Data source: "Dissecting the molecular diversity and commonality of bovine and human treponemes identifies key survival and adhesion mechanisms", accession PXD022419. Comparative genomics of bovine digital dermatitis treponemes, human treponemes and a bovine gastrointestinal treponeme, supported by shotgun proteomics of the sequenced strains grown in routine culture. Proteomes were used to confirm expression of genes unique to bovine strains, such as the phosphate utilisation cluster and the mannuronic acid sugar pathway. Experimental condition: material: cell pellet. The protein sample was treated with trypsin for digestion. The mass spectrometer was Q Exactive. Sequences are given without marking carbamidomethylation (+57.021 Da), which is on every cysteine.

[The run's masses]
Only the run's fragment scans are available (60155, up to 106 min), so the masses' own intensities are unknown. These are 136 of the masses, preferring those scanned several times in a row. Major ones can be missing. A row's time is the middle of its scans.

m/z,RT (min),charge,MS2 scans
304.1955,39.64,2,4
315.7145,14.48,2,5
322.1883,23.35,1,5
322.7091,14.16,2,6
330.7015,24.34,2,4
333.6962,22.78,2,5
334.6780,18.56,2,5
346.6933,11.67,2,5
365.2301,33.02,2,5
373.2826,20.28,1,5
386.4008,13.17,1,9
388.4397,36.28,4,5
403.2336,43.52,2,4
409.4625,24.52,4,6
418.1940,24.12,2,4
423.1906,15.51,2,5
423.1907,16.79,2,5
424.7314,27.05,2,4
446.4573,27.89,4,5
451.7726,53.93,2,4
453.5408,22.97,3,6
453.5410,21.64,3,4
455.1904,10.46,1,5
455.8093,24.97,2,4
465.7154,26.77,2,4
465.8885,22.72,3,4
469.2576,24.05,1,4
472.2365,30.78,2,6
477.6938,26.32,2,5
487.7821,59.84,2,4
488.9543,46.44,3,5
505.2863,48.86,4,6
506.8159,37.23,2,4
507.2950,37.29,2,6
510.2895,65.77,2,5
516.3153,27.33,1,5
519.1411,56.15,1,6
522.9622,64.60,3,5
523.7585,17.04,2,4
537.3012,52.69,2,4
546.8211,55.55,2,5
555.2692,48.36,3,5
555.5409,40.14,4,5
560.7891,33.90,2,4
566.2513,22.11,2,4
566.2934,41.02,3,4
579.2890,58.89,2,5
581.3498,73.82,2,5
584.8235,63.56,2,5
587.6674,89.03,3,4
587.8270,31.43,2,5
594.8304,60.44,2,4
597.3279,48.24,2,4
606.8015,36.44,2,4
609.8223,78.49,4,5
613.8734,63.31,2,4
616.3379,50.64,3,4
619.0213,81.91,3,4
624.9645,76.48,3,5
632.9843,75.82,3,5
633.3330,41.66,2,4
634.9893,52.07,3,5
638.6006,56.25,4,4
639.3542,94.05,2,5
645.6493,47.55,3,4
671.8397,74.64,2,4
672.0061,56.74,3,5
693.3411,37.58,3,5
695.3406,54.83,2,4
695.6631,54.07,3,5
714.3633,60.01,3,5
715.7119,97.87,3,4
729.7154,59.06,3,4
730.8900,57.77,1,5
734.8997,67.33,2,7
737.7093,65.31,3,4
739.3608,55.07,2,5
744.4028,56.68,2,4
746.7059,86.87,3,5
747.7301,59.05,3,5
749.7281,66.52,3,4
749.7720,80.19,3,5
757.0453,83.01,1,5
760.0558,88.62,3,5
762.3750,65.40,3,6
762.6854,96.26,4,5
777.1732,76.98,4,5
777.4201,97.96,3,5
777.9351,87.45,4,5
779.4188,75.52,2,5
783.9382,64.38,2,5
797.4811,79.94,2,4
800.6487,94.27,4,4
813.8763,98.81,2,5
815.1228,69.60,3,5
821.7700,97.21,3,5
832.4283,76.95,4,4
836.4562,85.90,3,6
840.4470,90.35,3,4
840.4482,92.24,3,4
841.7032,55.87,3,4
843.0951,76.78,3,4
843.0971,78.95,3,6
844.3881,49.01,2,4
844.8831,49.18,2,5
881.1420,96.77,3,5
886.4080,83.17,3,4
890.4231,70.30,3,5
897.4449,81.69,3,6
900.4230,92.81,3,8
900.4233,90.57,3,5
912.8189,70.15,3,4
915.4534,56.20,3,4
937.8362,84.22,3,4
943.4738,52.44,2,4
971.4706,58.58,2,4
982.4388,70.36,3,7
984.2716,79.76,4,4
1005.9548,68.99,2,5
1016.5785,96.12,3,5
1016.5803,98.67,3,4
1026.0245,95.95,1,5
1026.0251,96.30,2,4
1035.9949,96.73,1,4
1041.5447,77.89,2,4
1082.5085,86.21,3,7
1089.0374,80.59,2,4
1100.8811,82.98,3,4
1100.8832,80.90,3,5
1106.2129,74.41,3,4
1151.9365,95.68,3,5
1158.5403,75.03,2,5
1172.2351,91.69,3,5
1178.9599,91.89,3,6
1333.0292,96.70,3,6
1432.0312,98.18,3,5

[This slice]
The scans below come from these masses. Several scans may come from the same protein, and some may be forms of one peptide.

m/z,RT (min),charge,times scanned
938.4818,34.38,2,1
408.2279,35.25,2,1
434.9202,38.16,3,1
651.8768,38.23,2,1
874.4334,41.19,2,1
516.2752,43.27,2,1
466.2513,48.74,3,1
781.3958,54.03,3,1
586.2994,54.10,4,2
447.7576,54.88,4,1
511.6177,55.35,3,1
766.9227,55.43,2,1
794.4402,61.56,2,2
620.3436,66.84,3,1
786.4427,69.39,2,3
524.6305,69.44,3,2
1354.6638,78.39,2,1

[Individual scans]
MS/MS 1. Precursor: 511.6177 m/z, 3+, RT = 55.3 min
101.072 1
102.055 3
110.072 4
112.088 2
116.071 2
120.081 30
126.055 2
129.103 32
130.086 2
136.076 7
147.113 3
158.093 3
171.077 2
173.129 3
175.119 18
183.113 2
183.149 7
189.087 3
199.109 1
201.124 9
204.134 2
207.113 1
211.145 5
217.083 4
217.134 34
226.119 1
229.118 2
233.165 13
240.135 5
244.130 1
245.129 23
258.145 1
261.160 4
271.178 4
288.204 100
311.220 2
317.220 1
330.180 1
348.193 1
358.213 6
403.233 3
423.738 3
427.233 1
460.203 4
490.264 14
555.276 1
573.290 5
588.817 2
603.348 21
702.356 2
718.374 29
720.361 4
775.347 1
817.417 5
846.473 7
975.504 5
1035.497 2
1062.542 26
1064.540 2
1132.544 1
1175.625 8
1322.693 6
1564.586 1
Marked peaks: 175.119 = y1, 288.204 = y2, 403.233 = y3, 490.264 = y4, 603.348 = y5, 718.374 = y6, 846.473 = y7, 423.738 = y7^2+, 975.504 = y8, 1062.542 = y9, 1175.625 = y10, 1322.693 = y11, 211.145 = b2, 358.213 = b3, 158.093 = y1-NH3, 271.178 = y2-NH3, 183.149 = a2, 173.129 = LS-CO internal, 183.113 = LS-H2O internal, 189.087 = SE-CO internal, 201.124 = LS internal, 217.083 = SE internal, 217.134 = PF-CO internal, 229.118 = DI internal, 233.165 = FL-CO internal, 240.135 = EK-H2O internal, 244.130 = KD internal, 245.129 = PF internal, 258.145 = EK internal, 261.160 = FL internal, 330.180 = FLS-H2O internal, 348.193 = FLS internal, 460.203 = SEKD internal, 102.055 = immonium E, 112.088 = immonium R-NH3, 120.081 = immonium F
Putative peptide: LPFLSEKDISDIR
Certainty: almost certain

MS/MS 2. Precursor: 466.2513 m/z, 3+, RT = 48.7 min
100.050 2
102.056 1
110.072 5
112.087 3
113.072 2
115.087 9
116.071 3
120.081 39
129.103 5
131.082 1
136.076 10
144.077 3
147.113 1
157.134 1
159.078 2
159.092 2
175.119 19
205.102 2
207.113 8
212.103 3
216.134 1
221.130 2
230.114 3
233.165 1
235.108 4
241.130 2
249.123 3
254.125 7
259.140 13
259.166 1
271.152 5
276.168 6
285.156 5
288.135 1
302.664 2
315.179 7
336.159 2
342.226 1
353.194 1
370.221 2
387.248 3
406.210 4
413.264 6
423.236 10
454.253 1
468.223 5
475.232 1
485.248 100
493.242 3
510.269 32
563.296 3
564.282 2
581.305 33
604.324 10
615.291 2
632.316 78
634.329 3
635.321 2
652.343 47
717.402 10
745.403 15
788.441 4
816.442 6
Marked peaks: 175.119 = y1, 276.168 = y2, 423.236 = y3, 510.269 = y4, 581.305 = y5, 652.343 = y6, 271.152 = b2, 370.221 = b3, 485.248 = b4, 632.316 = b5, 745.403 = b6, 816.442 = b7, 259.140 = y2-NH3, 406.210 = y3-NH3, 493.242 = y4-NH3, 563.296 = y5-H2O, 564.282 = y5-NH3, 634.329 = y6-H2O, 635.321 = y6-NH3, 254.125 = b2-NH3, 353.194 = b3-NH3, 468.223 = b4-NH3, 615.291 = b5-NH3, 342.226 = a3, 604.324 = a5, 717.402 = a6, 788.441 = a7, 131.082 = AS-CO internal, 159.078 = AS internal, 207.113 = SF-CO internal, 212.103 = AAS-H2O internal, 221.130 = FT-CO internal, 230.114 = AAS internal, 235.108 = SF internal, 249.123 = FT internal, 336.159 = SFT internal, 112.087 = immonium R-NH3, 120.081 = immonium F
Putative peptide: NRVDFIAASFTR
Certainty: almost certain

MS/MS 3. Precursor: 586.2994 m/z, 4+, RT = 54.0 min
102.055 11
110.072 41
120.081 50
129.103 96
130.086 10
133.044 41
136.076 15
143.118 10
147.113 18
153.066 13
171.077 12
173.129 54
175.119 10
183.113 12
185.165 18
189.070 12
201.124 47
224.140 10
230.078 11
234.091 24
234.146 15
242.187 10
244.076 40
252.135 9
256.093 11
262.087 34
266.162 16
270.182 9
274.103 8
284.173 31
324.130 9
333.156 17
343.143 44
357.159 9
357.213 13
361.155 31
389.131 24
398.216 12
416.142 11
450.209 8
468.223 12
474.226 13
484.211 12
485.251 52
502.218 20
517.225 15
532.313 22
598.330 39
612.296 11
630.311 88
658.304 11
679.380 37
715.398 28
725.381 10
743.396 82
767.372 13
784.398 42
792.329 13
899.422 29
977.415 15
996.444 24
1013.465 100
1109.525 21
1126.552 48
Marked peaks: 147.113 = y1, 284.173 = y2, 398.216 = y3, 485.251 = y4, 598.330 = y5, 784.398 = y7, 899.422 = y8, 450.209 = y8^2+, 1013.465 = y9, 1126.552 = y10, 242.187 = b2, 357.213 = b3, 630.311 = b6, 743.396 = b7, 129.103 = y1-H2O, 130.086 = y1-NH3, 266.162 = y2-H2O, 468.223 = y4-NH3, 767.372 = y7-NH3, 996.444 = y9-NH3, 1109.525 = y10-NH3, 612.296 = b6-H2O, 725.381 = b7-H2O, 715.398 = a7, 173.129 = TV-CO internal, 183.113 = TV-H2O internal, 201.124 = TV internal, 230.078 = ND internal, 234.091 = CT-CO internal, 244.076 = CT-H2O internal, 256.093 = DGT-H2O internal, 262.087 = CT internal, 274.103 = DGT internal, 343.143 = CTV-H2O internal, 361.155 = CTV internal, 389.131 = DGTD internal, 416.142 = NDGE internal, 102.055 = immonium E, 110.072 = immonium H, 133.044 = immonium C(cam)
Putative peptide: IKDGTDIICTVINDGEISNHK
Certainty: almost certain
Further peaks fit a co-eluting peptide: GEHYSFANAVFGGAISK, 3+, precursor 585.62. Ions: 234.146 = y2, 324.130 = b3, 532.313 = y6, 679.380 = y7, 792.329 = b7, 977.415 = b9

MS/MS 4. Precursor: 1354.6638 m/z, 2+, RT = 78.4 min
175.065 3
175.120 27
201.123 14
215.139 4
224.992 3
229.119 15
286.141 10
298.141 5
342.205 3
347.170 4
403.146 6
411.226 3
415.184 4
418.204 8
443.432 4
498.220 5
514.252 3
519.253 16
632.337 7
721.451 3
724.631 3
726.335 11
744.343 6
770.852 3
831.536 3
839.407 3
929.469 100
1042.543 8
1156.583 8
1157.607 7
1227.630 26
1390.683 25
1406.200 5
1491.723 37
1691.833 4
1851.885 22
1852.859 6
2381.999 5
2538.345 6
Marked peaks: 175.120 = y1, 347.170 = y3, 418.204 = y4, 519.253 = y5, 632.337 = y6, 929.469 = y9, 1042.543 = y10, 1156.583 = y11, 1227.630 = y12, 1390.683 = y13, 1491.723 = y14, 1691.833 = y16, 1851.885 = y17, 229.119 = b2, 342.205 = b3, 514.252 = b5, 744.343 = b7, 726.335 = b7-H2O, 839.407 = b8-H2O, 201.123 = a2, 215.139 = TI internal, 286.141 = IGD internal, 298.141 = PAE internal, 403.146 = GDET internal, 411.226 = LPAE internal, 415.184 = IGDE internal
Putative peptide: DIIGDETICSITYANLPAELTAGDR
Certainty: almost certain

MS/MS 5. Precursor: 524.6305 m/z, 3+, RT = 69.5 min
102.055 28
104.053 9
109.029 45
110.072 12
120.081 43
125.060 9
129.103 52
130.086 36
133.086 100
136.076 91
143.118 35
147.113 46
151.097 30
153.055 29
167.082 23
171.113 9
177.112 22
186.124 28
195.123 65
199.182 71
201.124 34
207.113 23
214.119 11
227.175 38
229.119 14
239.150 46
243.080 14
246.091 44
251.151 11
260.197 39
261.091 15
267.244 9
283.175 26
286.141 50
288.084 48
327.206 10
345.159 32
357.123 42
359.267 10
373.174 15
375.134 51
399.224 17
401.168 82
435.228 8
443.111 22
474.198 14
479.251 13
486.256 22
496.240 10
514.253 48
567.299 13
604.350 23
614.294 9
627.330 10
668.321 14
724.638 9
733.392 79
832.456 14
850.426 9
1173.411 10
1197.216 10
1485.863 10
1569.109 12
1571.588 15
Marked peaks: 147.113 = y1, 260.197 = y2, 359.267 = y3, 604.350 = y5, 733.392 = y6, 832.456 = y7, 227.175 = b2, 627.330 = b6, 129.103 = y1-H2O, 130.086 = y1-NH3, 199.182 = a2, 286.141 = DGL internal, 288.084 = DDG internal, 327.206 = NVL internal, 345.159 = MNV internal, 357.123 = EMN-H2O internal, 375.134 = EMN internal, 399.224 = GLVE internal, 401.168 = IDDG internal, 474.198 = VEMN internal, 102.055 = immonium E, 104.053 = immonium M
Putative peptide: ILIDDGLVEMNVLK
Certainty: almost certain

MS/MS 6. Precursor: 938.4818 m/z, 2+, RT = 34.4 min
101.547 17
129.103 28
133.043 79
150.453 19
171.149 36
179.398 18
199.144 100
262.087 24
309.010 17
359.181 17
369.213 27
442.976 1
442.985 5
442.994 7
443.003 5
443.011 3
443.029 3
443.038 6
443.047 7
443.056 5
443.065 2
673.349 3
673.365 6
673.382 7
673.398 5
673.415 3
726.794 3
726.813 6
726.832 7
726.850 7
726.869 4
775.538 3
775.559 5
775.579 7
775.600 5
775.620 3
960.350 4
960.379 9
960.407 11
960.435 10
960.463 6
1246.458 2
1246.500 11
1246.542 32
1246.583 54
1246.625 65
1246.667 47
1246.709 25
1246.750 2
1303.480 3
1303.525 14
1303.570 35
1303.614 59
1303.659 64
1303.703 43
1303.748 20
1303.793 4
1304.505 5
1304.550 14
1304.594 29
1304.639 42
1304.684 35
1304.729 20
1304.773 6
Marked peaks: 1246.625 = y11, 1303.659 = y12, 199.144 = b2, 359.181 = b3, 129.103 = y1-H2O, 171.149 = a2, 369.213 = TIGP internal, 133.043 = immonium C(cam)
Putative peptide: VVCTIGPASESEETLRK
Certainty: highly likely

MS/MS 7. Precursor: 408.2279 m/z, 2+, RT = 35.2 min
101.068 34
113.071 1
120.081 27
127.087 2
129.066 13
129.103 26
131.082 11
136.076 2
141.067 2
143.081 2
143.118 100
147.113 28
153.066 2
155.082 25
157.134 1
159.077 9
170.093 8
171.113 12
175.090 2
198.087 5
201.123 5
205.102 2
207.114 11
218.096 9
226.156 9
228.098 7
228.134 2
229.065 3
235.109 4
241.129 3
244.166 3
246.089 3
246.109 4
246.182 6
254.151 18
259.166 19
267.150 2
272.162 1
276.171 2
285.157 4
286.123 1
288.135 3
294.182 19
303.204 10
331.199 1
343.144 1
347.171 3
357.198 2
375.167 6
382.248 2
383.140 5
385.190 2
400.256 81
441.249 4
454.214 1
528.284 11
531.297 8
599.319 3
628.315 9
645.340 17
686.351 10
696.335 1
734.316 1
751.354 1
Marked peaks: 147.113 = y1, 246.182 = y2, 303.204 = y3, 400.256 = y4, 531.297 = y5, 645.340 = y6, 171.113 = b2, 285.157 = b3, 129.103 = y1-H2O, 382.248 = y4-H2O, 628.315 = y6-NH3, 143.118 = a2, 127.087 = PG-CO internal, 155.082 = PG internal, 218.096 = NM-CO internal, 228.134 = LN internal, 246.089 = NM internal, 254.151 = PGV internal, 286.123 = MPG internal, 343.144 = NMP internal, 385.190 = MPGV internal
Putative peptide: GLNMPGVK
Certainty: almost certain
Further peaks fit a co-eluting peptide: GASASFFK, 2+, precursor 407.71. Ions: 129.066 = b2, 294.182 = y2, 441.249 = y3, 528.284 = y4, 599.319 = y5, 686.351 = y6

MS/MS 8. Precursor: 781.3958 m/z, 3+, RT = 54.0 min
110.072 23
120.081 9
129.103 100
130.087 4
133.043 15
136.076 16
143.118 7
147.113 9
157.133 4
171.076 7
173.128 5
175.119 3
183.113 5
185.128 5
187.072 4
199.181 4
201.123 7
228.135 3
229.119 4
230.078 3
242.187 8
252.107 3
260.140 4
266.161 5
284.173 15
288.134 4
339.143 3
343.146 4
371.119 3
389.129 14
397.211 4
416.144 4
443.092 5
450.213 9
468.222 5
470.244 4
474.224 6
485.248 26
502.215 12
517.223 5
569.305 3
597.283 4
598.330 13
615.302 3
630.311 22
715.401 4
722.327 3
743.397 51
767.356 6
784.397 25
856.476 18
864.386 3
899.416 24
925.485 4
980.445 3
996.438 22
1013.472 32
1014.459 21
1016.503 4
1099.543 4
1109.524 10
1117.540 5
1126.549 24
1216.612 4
The same neutral mass as scan 3, at another charge and at about the same time. The peaks in common include scan 3's y2, y4, y5, y7, y8, y8^2+, y9 and y10.
Marked peaks: 147.113 = y1, 284.173 = y2, 485.248 = y4, 598.330 = y5, 784.397 = y7, 899.416 = y8, 450.213 = y8^2+, 1013.472 = y9, 1126.549 = y10, 242.187 = b2, 630.311 = b6, 743.397 = b7, 856.476 = b8, 1016.503 = b9, 1117.540 = b10, 1216.612 = b11, 129.103 = y1-H2O, 130.087 = y1-NH3, 266.161 = y2-H2O, 468.222 = y4-NH3, 767.356 = y7-NH3, 996.438 = y9-NH3, 1109.524 = y10-NH3, 397.211 = b4-NH3, 1099.543 = b10-H2O, 715.401 = a7, 173.128 = TV-CO internal, 183.113 = TV-H2O internal, 187.072 = GE internal, 201.123 = TV internal, 228.135 = IN internal, 229.119 = DI internal, 230.078 = ND internal, 252.107 = NH internal, 339.143 = SNH internal, 389.129 = DGTD internal, 416.144 = NDGE internal, 110.072 = immonium H, 133.043 = immonium C(cam)
Putative peptide: IKDGTDIICTVINDGEISNHK
Certainty: almost certain

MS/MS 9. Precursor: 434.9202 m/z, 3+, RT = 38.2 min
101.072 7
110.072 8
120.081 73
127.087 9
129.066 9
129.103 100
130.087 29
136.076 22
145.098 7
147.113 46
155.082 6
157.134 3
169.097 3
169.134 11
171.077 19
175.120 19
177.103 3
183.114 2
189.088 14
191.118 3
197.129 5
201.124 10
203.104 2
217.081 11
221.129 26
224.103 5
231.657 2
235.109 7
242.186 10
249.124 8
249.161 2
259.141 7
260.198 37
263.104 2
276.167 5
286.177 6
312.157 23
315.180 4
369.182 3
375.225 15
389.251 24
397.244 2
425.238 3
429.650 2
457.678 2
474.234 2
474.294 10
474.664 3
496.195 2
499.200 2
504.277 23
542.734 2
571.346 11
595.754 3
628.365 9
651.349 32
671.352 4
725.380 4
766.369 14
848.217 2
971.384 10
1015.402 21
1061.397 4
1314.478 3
Marked peaks: 147.113 = y1, 260.198 = y2, 375.225 = y3, 474.294 = y4, 571.346 = y5, 286.177 = y5^2+, 628.365 = y6, 242.186 = b2, 129.103 = y1-H2O, 130.087 = y1-NH3, 725.380 = y7-NH3, 312.157 = PVD internal, 425.238 = PVDL internal, 120.081 = immonium F
Putative peptide: LKTFANGPVDLK
Certainty: almost certain

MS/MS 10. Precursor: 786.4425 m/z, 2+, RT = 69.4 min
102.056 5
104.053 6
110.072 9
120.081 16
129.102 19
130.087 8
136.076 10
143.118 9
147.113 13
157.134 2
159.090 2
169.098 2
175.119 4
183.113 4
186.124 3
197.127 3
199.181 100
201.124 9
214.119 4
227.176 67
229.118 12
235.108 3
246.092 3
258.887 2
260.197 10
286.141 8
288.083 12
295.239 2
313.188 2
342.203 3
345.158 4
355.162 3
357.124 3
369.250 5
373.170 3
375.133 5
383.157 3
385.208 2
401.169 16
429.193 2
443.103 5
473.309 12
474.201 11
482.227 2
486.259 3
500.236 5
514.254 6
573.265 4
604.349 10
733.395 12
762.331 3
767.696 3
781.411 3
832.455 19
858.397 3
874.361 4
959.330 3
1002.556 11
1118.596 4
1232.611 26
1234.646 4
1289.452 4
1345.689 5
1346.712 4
Same neutral mass as scan 5, in a different charge state and at about the same time. Shared peaks include scan 5's b2, y1, y2, y5, y6 and y7.
Marked peaks: 147.113 = y1, 260.197 = y2, 473.309 = y4, 604.349 = y5, 733.395 = y6, 832.455 = y7, 1002.556 = y9, 1232.611 = y11, 1345.689 = y12, 227.176 = b2, 129.102 = y1-H2O, 130.087 = y1-NH3, 199.181 = a2, 186.124 = NV-CO internal, 201.124 = ID-CO internal, 214.119 = NV internal, 229.118 = ID internal, 246.092 = MN internal, 286.141 = DGL internal, 288.083 = DDG internal, 342.203 = LID internal, 345.158 = MNV internal, 357.124 = EMN-H2O internal, 375.133 = EMN internal, 385.208 = DGLV internal, 401.169 = IDDG internal, 474.201 = VEMN internal, 102.056 = immonium E, 104.053 = immonium M
Putative peptide: ILIDDGLVEMNVLK
Certainty: almost certain

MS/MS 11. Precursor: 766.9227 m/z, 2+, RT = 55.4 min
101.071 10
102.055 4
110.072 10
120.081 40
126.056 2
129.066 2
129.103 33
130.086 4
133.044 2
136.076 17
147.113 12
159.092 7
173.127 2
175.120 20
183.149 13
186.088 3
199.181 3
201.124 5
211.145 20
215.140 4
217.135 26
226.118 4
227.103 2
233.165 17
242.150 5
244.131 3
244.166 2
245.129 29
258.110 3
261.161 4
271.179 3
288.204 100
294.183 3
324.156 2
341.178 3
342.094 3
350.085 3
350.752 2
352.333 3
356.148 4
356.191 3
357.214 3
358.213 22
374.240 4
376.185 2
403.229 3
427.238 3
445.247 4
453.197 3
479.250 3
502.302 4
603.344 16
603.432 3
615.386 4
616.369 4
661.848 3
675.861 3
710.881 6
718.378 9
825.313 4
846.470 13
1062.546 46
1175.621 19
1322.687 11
The same neutral mass as scan 1, at another charge and at about the same time. The peaks in common include scan 1's y2, y3, y5, y6, y7, y9, y10 and y11.
Marked peaks: 175.120 = y1, 288.204 = y2, 403.229 = y3, 603.344 = y5, 718.378 = y6, 846.470 = y7, 1062.546 = y9, 1175.621 = y10, 1322.687 = y11, 661.848 = y11^2+, 211.145 = b2, 358.213 = b3, 271.179 = y2-NH3, 479.250 = y8-H2O^2+, 183.149 = a2, 173.127 = LS-CO internal, 201.124 = LS internal, 217.135 = PF-CO internal, 233.165 = FL-CO internal, 244.131 = KD internal, 245.129 = PF internal, 261.161 = FL internal, 357.214 = KDI internal, 445.247 = PFLS internal, 102.055 = immonium E, 120.081 = immonium F
Putative peptide: LPFLSEKDISDIR
Certainty: almost certain

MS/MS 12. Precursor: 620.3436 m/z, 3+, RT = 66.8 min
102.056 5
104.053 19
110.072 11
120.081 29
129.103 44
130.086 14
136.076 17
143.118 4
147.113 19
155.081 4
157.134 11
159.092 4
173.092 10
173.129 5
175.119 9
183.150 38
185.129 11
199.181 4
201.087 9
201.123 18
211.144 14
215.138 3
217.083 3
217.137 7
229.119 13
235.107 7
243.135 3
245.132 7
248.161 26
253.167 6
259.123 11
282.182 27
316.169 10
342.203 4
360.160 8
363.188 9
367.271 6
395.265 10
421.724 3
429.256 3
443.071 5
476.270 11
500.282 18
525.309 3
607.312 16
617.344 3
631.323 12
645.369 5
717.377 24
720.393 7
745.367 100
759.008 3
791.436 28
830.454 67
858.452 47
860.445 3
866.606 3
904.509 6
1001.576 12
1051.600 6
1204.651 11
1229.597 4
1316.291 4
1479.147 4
Marked peaks: 147.113 = y1, 248.161 = y2, 363.188 = y3, 476.270 = y4, 607.312 = y5, 720.393 = y6, 791.436 = y7, 904.509 = y8, 1001.576 = y9, 500.282 = b4, 631.323 = b5, 316.169 = b5^2+, 745.367 = b6, 858.452 = b7, 129.103 = y1-H2O, 130.086 = y1-NH3, 173.092 = y3-H2O^2+, 253.167 = b2-NH3, 717.377 = a6, 830.454 = a7, 157.134 = IA-CO internal, 183.150 = LP-CO internal, 185.129 = IA internal, 201.123 = LD-CO internal, 211.144 = LP internal, 217.083 = DT internal, 217.137 = IM-CO internal, 229.119 = LD internal, 245.132 = IM internal, 282.182 = PIA internal, 360.160 = MLD internal, 395.265 = LPIA internal, 429.256 = IAIM internal, 102.056 = immonium E, 104.053 = immonium M
Putative peptide: LRTEMNLPIAIMLDTK
Certainty: almost certain

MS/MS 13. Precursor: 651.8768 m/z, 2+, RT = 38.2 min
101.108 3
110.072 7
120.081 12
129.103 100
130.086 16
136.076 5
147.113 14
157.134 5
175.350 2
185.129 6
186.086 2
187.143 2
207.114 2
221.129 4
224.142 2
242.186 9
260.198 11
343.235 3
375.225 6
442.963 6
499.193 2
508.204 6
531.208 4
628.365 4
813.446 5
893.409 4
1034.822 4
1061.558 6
Same neutral mass as scan 9, in a different charge state and at about the same time. Shared peaks include that scan's b2, y1, y2, y3 and y6.
Marked peaks: 147.113 = y1, 260.198 = y2, 375.225 = y3, 628.365 = y6, 813.446 = y8, 1061.558 = y10, 242.186 = b2, 343.235 = b3, 129.103 = y1-H2O, 130.086 = y1-NH3, 101.108 = immonium K, 120.081 = immonium F
Putative peptide: LKTFANGPVDLK
Certainty: almost certain

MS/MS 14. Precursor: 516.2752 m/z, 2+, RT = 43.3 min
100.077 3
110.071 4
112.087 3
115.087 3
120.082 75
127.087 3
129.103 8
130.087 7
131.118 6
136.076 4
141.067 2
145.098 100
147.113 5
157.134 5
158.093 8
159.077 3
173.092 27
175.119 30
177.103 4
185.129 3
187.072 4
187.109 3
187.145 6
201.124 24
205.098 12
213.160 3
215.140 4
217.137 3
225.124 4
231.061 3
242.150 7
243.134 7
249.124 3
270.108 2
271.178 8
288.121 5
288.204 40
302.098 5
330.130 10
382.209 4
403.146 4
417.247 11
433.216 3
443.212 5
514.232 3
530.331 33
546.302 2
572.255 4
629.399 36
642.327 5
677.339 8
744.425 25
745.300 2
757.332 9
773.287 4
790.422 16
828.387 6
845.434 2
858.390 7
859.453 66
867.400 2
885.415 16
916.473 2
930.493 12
Marked peaks: 175.119 = y1, 288.204 = y2, 417.247 = y3, 530.331 = y4, 629.399 = y5, 744.425 = y6, 859.453 = y7, 930.493 = y8, 173.092 = b2, 288.121 = b3, 403.146 = b4, 158.093 = y1-NH3, 271.178 = y2-NH3, 270.108 = b3-H2O, 145.098 = a2, 159.077 = AD-CO internal, 187.072 = AD internal, 213.160 = VL internal, 215.140 = LE-CO internal, 225.124 = LE-H2O internal, 231.061 = DD internal, 243.134 = LE internal, 302.098 = ADD internal, 330.130 = DDV internal, 443.212 = DDVL internal, 112.087 = immonium R-NH3
Putative peptide: TADDVLEIR
Certainty: almost certain
Further peaks fit a co-eluting peptide: IQLMLNSGR, 2+, precursor 516.29. Ions: 242.150 = b2, 433.216 = y4, 546.302 = y5, 677.339 = y6, 790.422 = y7

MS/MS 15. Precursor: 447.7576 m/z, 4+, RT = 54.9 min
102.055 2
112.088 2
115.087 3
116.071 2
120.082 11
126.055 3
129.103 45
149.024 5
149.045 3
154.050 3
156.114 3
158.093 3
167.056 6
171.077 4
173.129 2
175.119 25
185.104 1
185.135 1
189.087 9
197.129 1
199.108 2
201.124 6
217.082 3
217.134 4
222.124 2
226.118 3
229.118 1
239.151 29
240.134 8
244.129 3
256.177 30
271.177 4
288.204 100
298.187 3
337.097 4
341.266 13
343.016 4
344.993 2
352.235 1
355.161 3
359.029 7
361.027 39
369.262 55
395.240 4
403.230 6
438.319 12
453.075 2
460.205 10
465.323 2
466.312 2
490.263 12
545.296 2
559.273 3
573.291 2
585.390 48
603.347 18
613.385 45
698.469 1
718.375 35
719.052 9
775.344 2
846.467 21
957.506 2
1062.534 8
Compared with scan 1, the neutral mass is about 255.17 Da heavier. Shared peaks include that scan's y1, y2, y3, y4, y5, y6 and y7. Moved by the same mass: that scan's b2 to 466.312 (b4 here), b3 to 613.385 (b5 here).
Marked peaks: 175.119 = y1, 288.204 = y2, 403.230 = y3, 490.263 = y4, 603.347 = y5, 718.375 = y6, 846.467 = y7, 256.177 = b2, 369.262 = b3, 185.135 = b3^2+, 466.312 = b4, 613.385 = b5, 158.093 = y1-NH3, 271.177 = y2-NH3, 957.506 = y8-H2O, 239.151 = b2-NH3, 352.235 = b3-NH3, 298.187 = b5-H2O^2+, 341.266 = a3, 438.319 = a4, 585.390 = a5, 173.129 = LS-CO internal, 189.087 = SE-CO internal, 201.124 = LS internal, 217.082 = SE internal, 229.118 = DI internal, 244.129 = KD internal, 460.205 = SEKD internal, 102.055 = immonium E, 112.088 = immonium R-NH3, 120.082 = immonium F
Putative peptide: VRLPFLSEKDISDIR
Certainty: almost certain

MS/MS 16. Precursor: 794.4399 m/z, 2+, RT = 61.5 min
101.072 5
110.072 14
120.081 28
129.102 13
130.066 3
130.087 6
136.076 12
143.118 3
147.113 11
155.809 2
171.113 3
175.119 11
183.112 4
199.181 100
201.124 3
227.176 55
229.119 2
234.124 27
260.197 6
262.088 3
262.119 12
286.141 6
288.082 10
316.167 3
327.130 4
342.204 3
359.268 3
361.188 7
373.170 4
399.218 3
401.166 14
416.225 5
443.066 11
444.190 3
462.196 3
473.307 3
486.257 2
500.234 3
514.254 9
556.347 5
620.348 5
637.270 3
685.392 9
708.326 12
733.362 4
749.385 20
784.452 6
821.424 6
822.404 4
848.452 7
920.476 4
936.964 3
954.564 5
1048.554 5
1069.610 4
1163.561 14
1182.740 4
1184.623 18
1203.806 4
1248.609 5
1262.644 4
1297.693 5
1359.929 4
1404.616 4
Relative to scan 10, the neutral mass is about 15.99 Da heavier. Recurring here: that scan's b2, y1, y2 and y4. Moved by the same mass: that scan's y5 to 620.348, y6 to 749.385, y7 to 848.452, y11 to 1248.609.
Marked peaks: 147.113 = y1, 260.197 = y2, 359.268 = y3, 473.307 = y4, 620.348 = y5, 749.385 = y6, 848.452 = y7, 1248.609 = y11, 227.176 = b2, 129.102 = y1-H2O, 130.087 = y1-NH3, 556.347 = y5-CH4SO, 685.392 = y6-CH4SO, 784.452 = y7-CH4SO, 416.225 = y7-NH3^2+, 954.564 = y9-CH4SO, 1184.623 = y11-CH4SO, 1297.693 = y12-CH4SO, 199.181 = a2, 286.141 = DGL internal, 288.082 = DDG internal, 342.204 = LID internal, 401.166 = IDDG internal
Putative peptide: ILIDDGLVEM[Oxidation]NVLK
Certainty: almost certain

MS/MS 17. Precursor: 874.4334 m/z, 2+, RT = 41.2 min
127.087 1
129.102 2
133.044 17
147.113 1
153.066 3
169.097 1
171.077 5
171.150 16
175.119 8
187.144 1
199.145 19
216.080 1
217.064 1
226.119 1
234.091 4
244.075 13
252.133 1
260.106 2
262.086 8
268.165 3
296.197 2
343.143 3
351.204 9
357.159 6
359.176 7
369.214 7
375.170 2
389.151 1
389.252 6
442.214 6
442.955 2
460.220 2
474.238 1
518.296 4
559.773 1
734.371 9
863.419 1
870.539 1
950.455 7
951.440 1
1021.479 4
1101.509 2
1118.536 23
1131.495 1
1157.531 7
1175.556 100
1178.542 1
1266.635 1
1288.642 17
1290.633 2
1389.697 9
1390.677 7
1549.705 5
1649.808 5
Against scan 6, this peptide measures about 128.10 Da lighter. Recurring here: scan 6's b2 and b3. Moved by the same mass: that scan's y11 to 1118.536 (y10 here), y12 to 1175.556 (y11 here).
Marked peaks: 175.119 = y1, 389.252 = y3, 518.296 = y4, 734.371 = y6, 863.419 = y7, 950.455 = y8, 1021.479 = y9, 1118.536 = y10, 559.773 = y10^2+, 1175.556 = y11, 1288.642 = y12, 1389.697 = y13, 1549.705 = y14, 199.145 = b2, 359.176 = b3, 460.220 = b4, 1101.509 = b11, 1157.531 = y11-H2O, 442.214 = b4-H2O, 171.150 = a2, 169.097 = PA internal, 226.119 = GPA internal, 234.091 = CT-CO internal, 244.075 = CT-H2O internal, 260.106 = VC internal, 262.086 = CT internal, 268.165 = IGP internal, 357.159 = CTI-H2O internal, 369.214 = TIGP internal, 375.170 = CTI internal, 474.238 = VCTI internal, 133.044 = immonium C(cam)
Putative peptide: VVCTIGPASESEETLR
Certainty: almost certain

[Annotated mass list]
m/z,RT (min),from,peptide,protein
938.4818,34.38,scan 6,VVCTIGPASESEETLRK,pyk
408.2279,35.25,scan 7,GLNMPGVK,pyk
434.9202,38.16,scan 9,LKTFANGPVDLK,pyk
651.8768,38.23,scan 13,LKTFANGPVDLK,pyk
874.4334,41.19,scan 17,VVCTIGPASESEETLR,pyk
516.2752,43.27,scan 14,TADDVLEIR,pyk
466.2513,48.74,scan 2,NRVDFIAASFTR,pyk
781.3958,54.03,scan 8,IKDGTDIICTVINDGEISNHK,pyk
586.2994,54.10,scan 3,IKDGTDIICTVINDGEISNHK,pyk
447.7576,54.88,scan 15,VRLPFLSEKDISDIR,pyk
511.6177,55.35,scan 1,LPFLSEKDISDIR,pyk
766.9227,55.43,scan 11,LPFLSEKDISDIR,pyk
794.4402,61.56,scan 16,ILIDDGLVEM[Oxidation]NVLK,pyk
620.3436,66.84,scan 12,LRTEMNLPIAIMLDTK,pyk
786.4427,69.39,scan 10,ILIDDGLVEMNVLK,pyk
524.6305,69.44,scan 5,ILIDDGLVEMNVLK,pyk
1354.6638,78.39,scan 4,DIIGDETICSITYANLPAELTAGDR,pyk

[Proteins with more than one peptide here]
- Scans 1, 2, 3, 4, 5, 6, 7, 8, 9, 10, 11, 12, 13, 14, 15, 16 and 17: 12 peptides of Pyruvate kinase (pyk, A0AAE6M8U2, Treponema phagedenis). These scans cover residues 6-22, 53-68, 74-85, 96-178 and 183-203 of its 586 residues.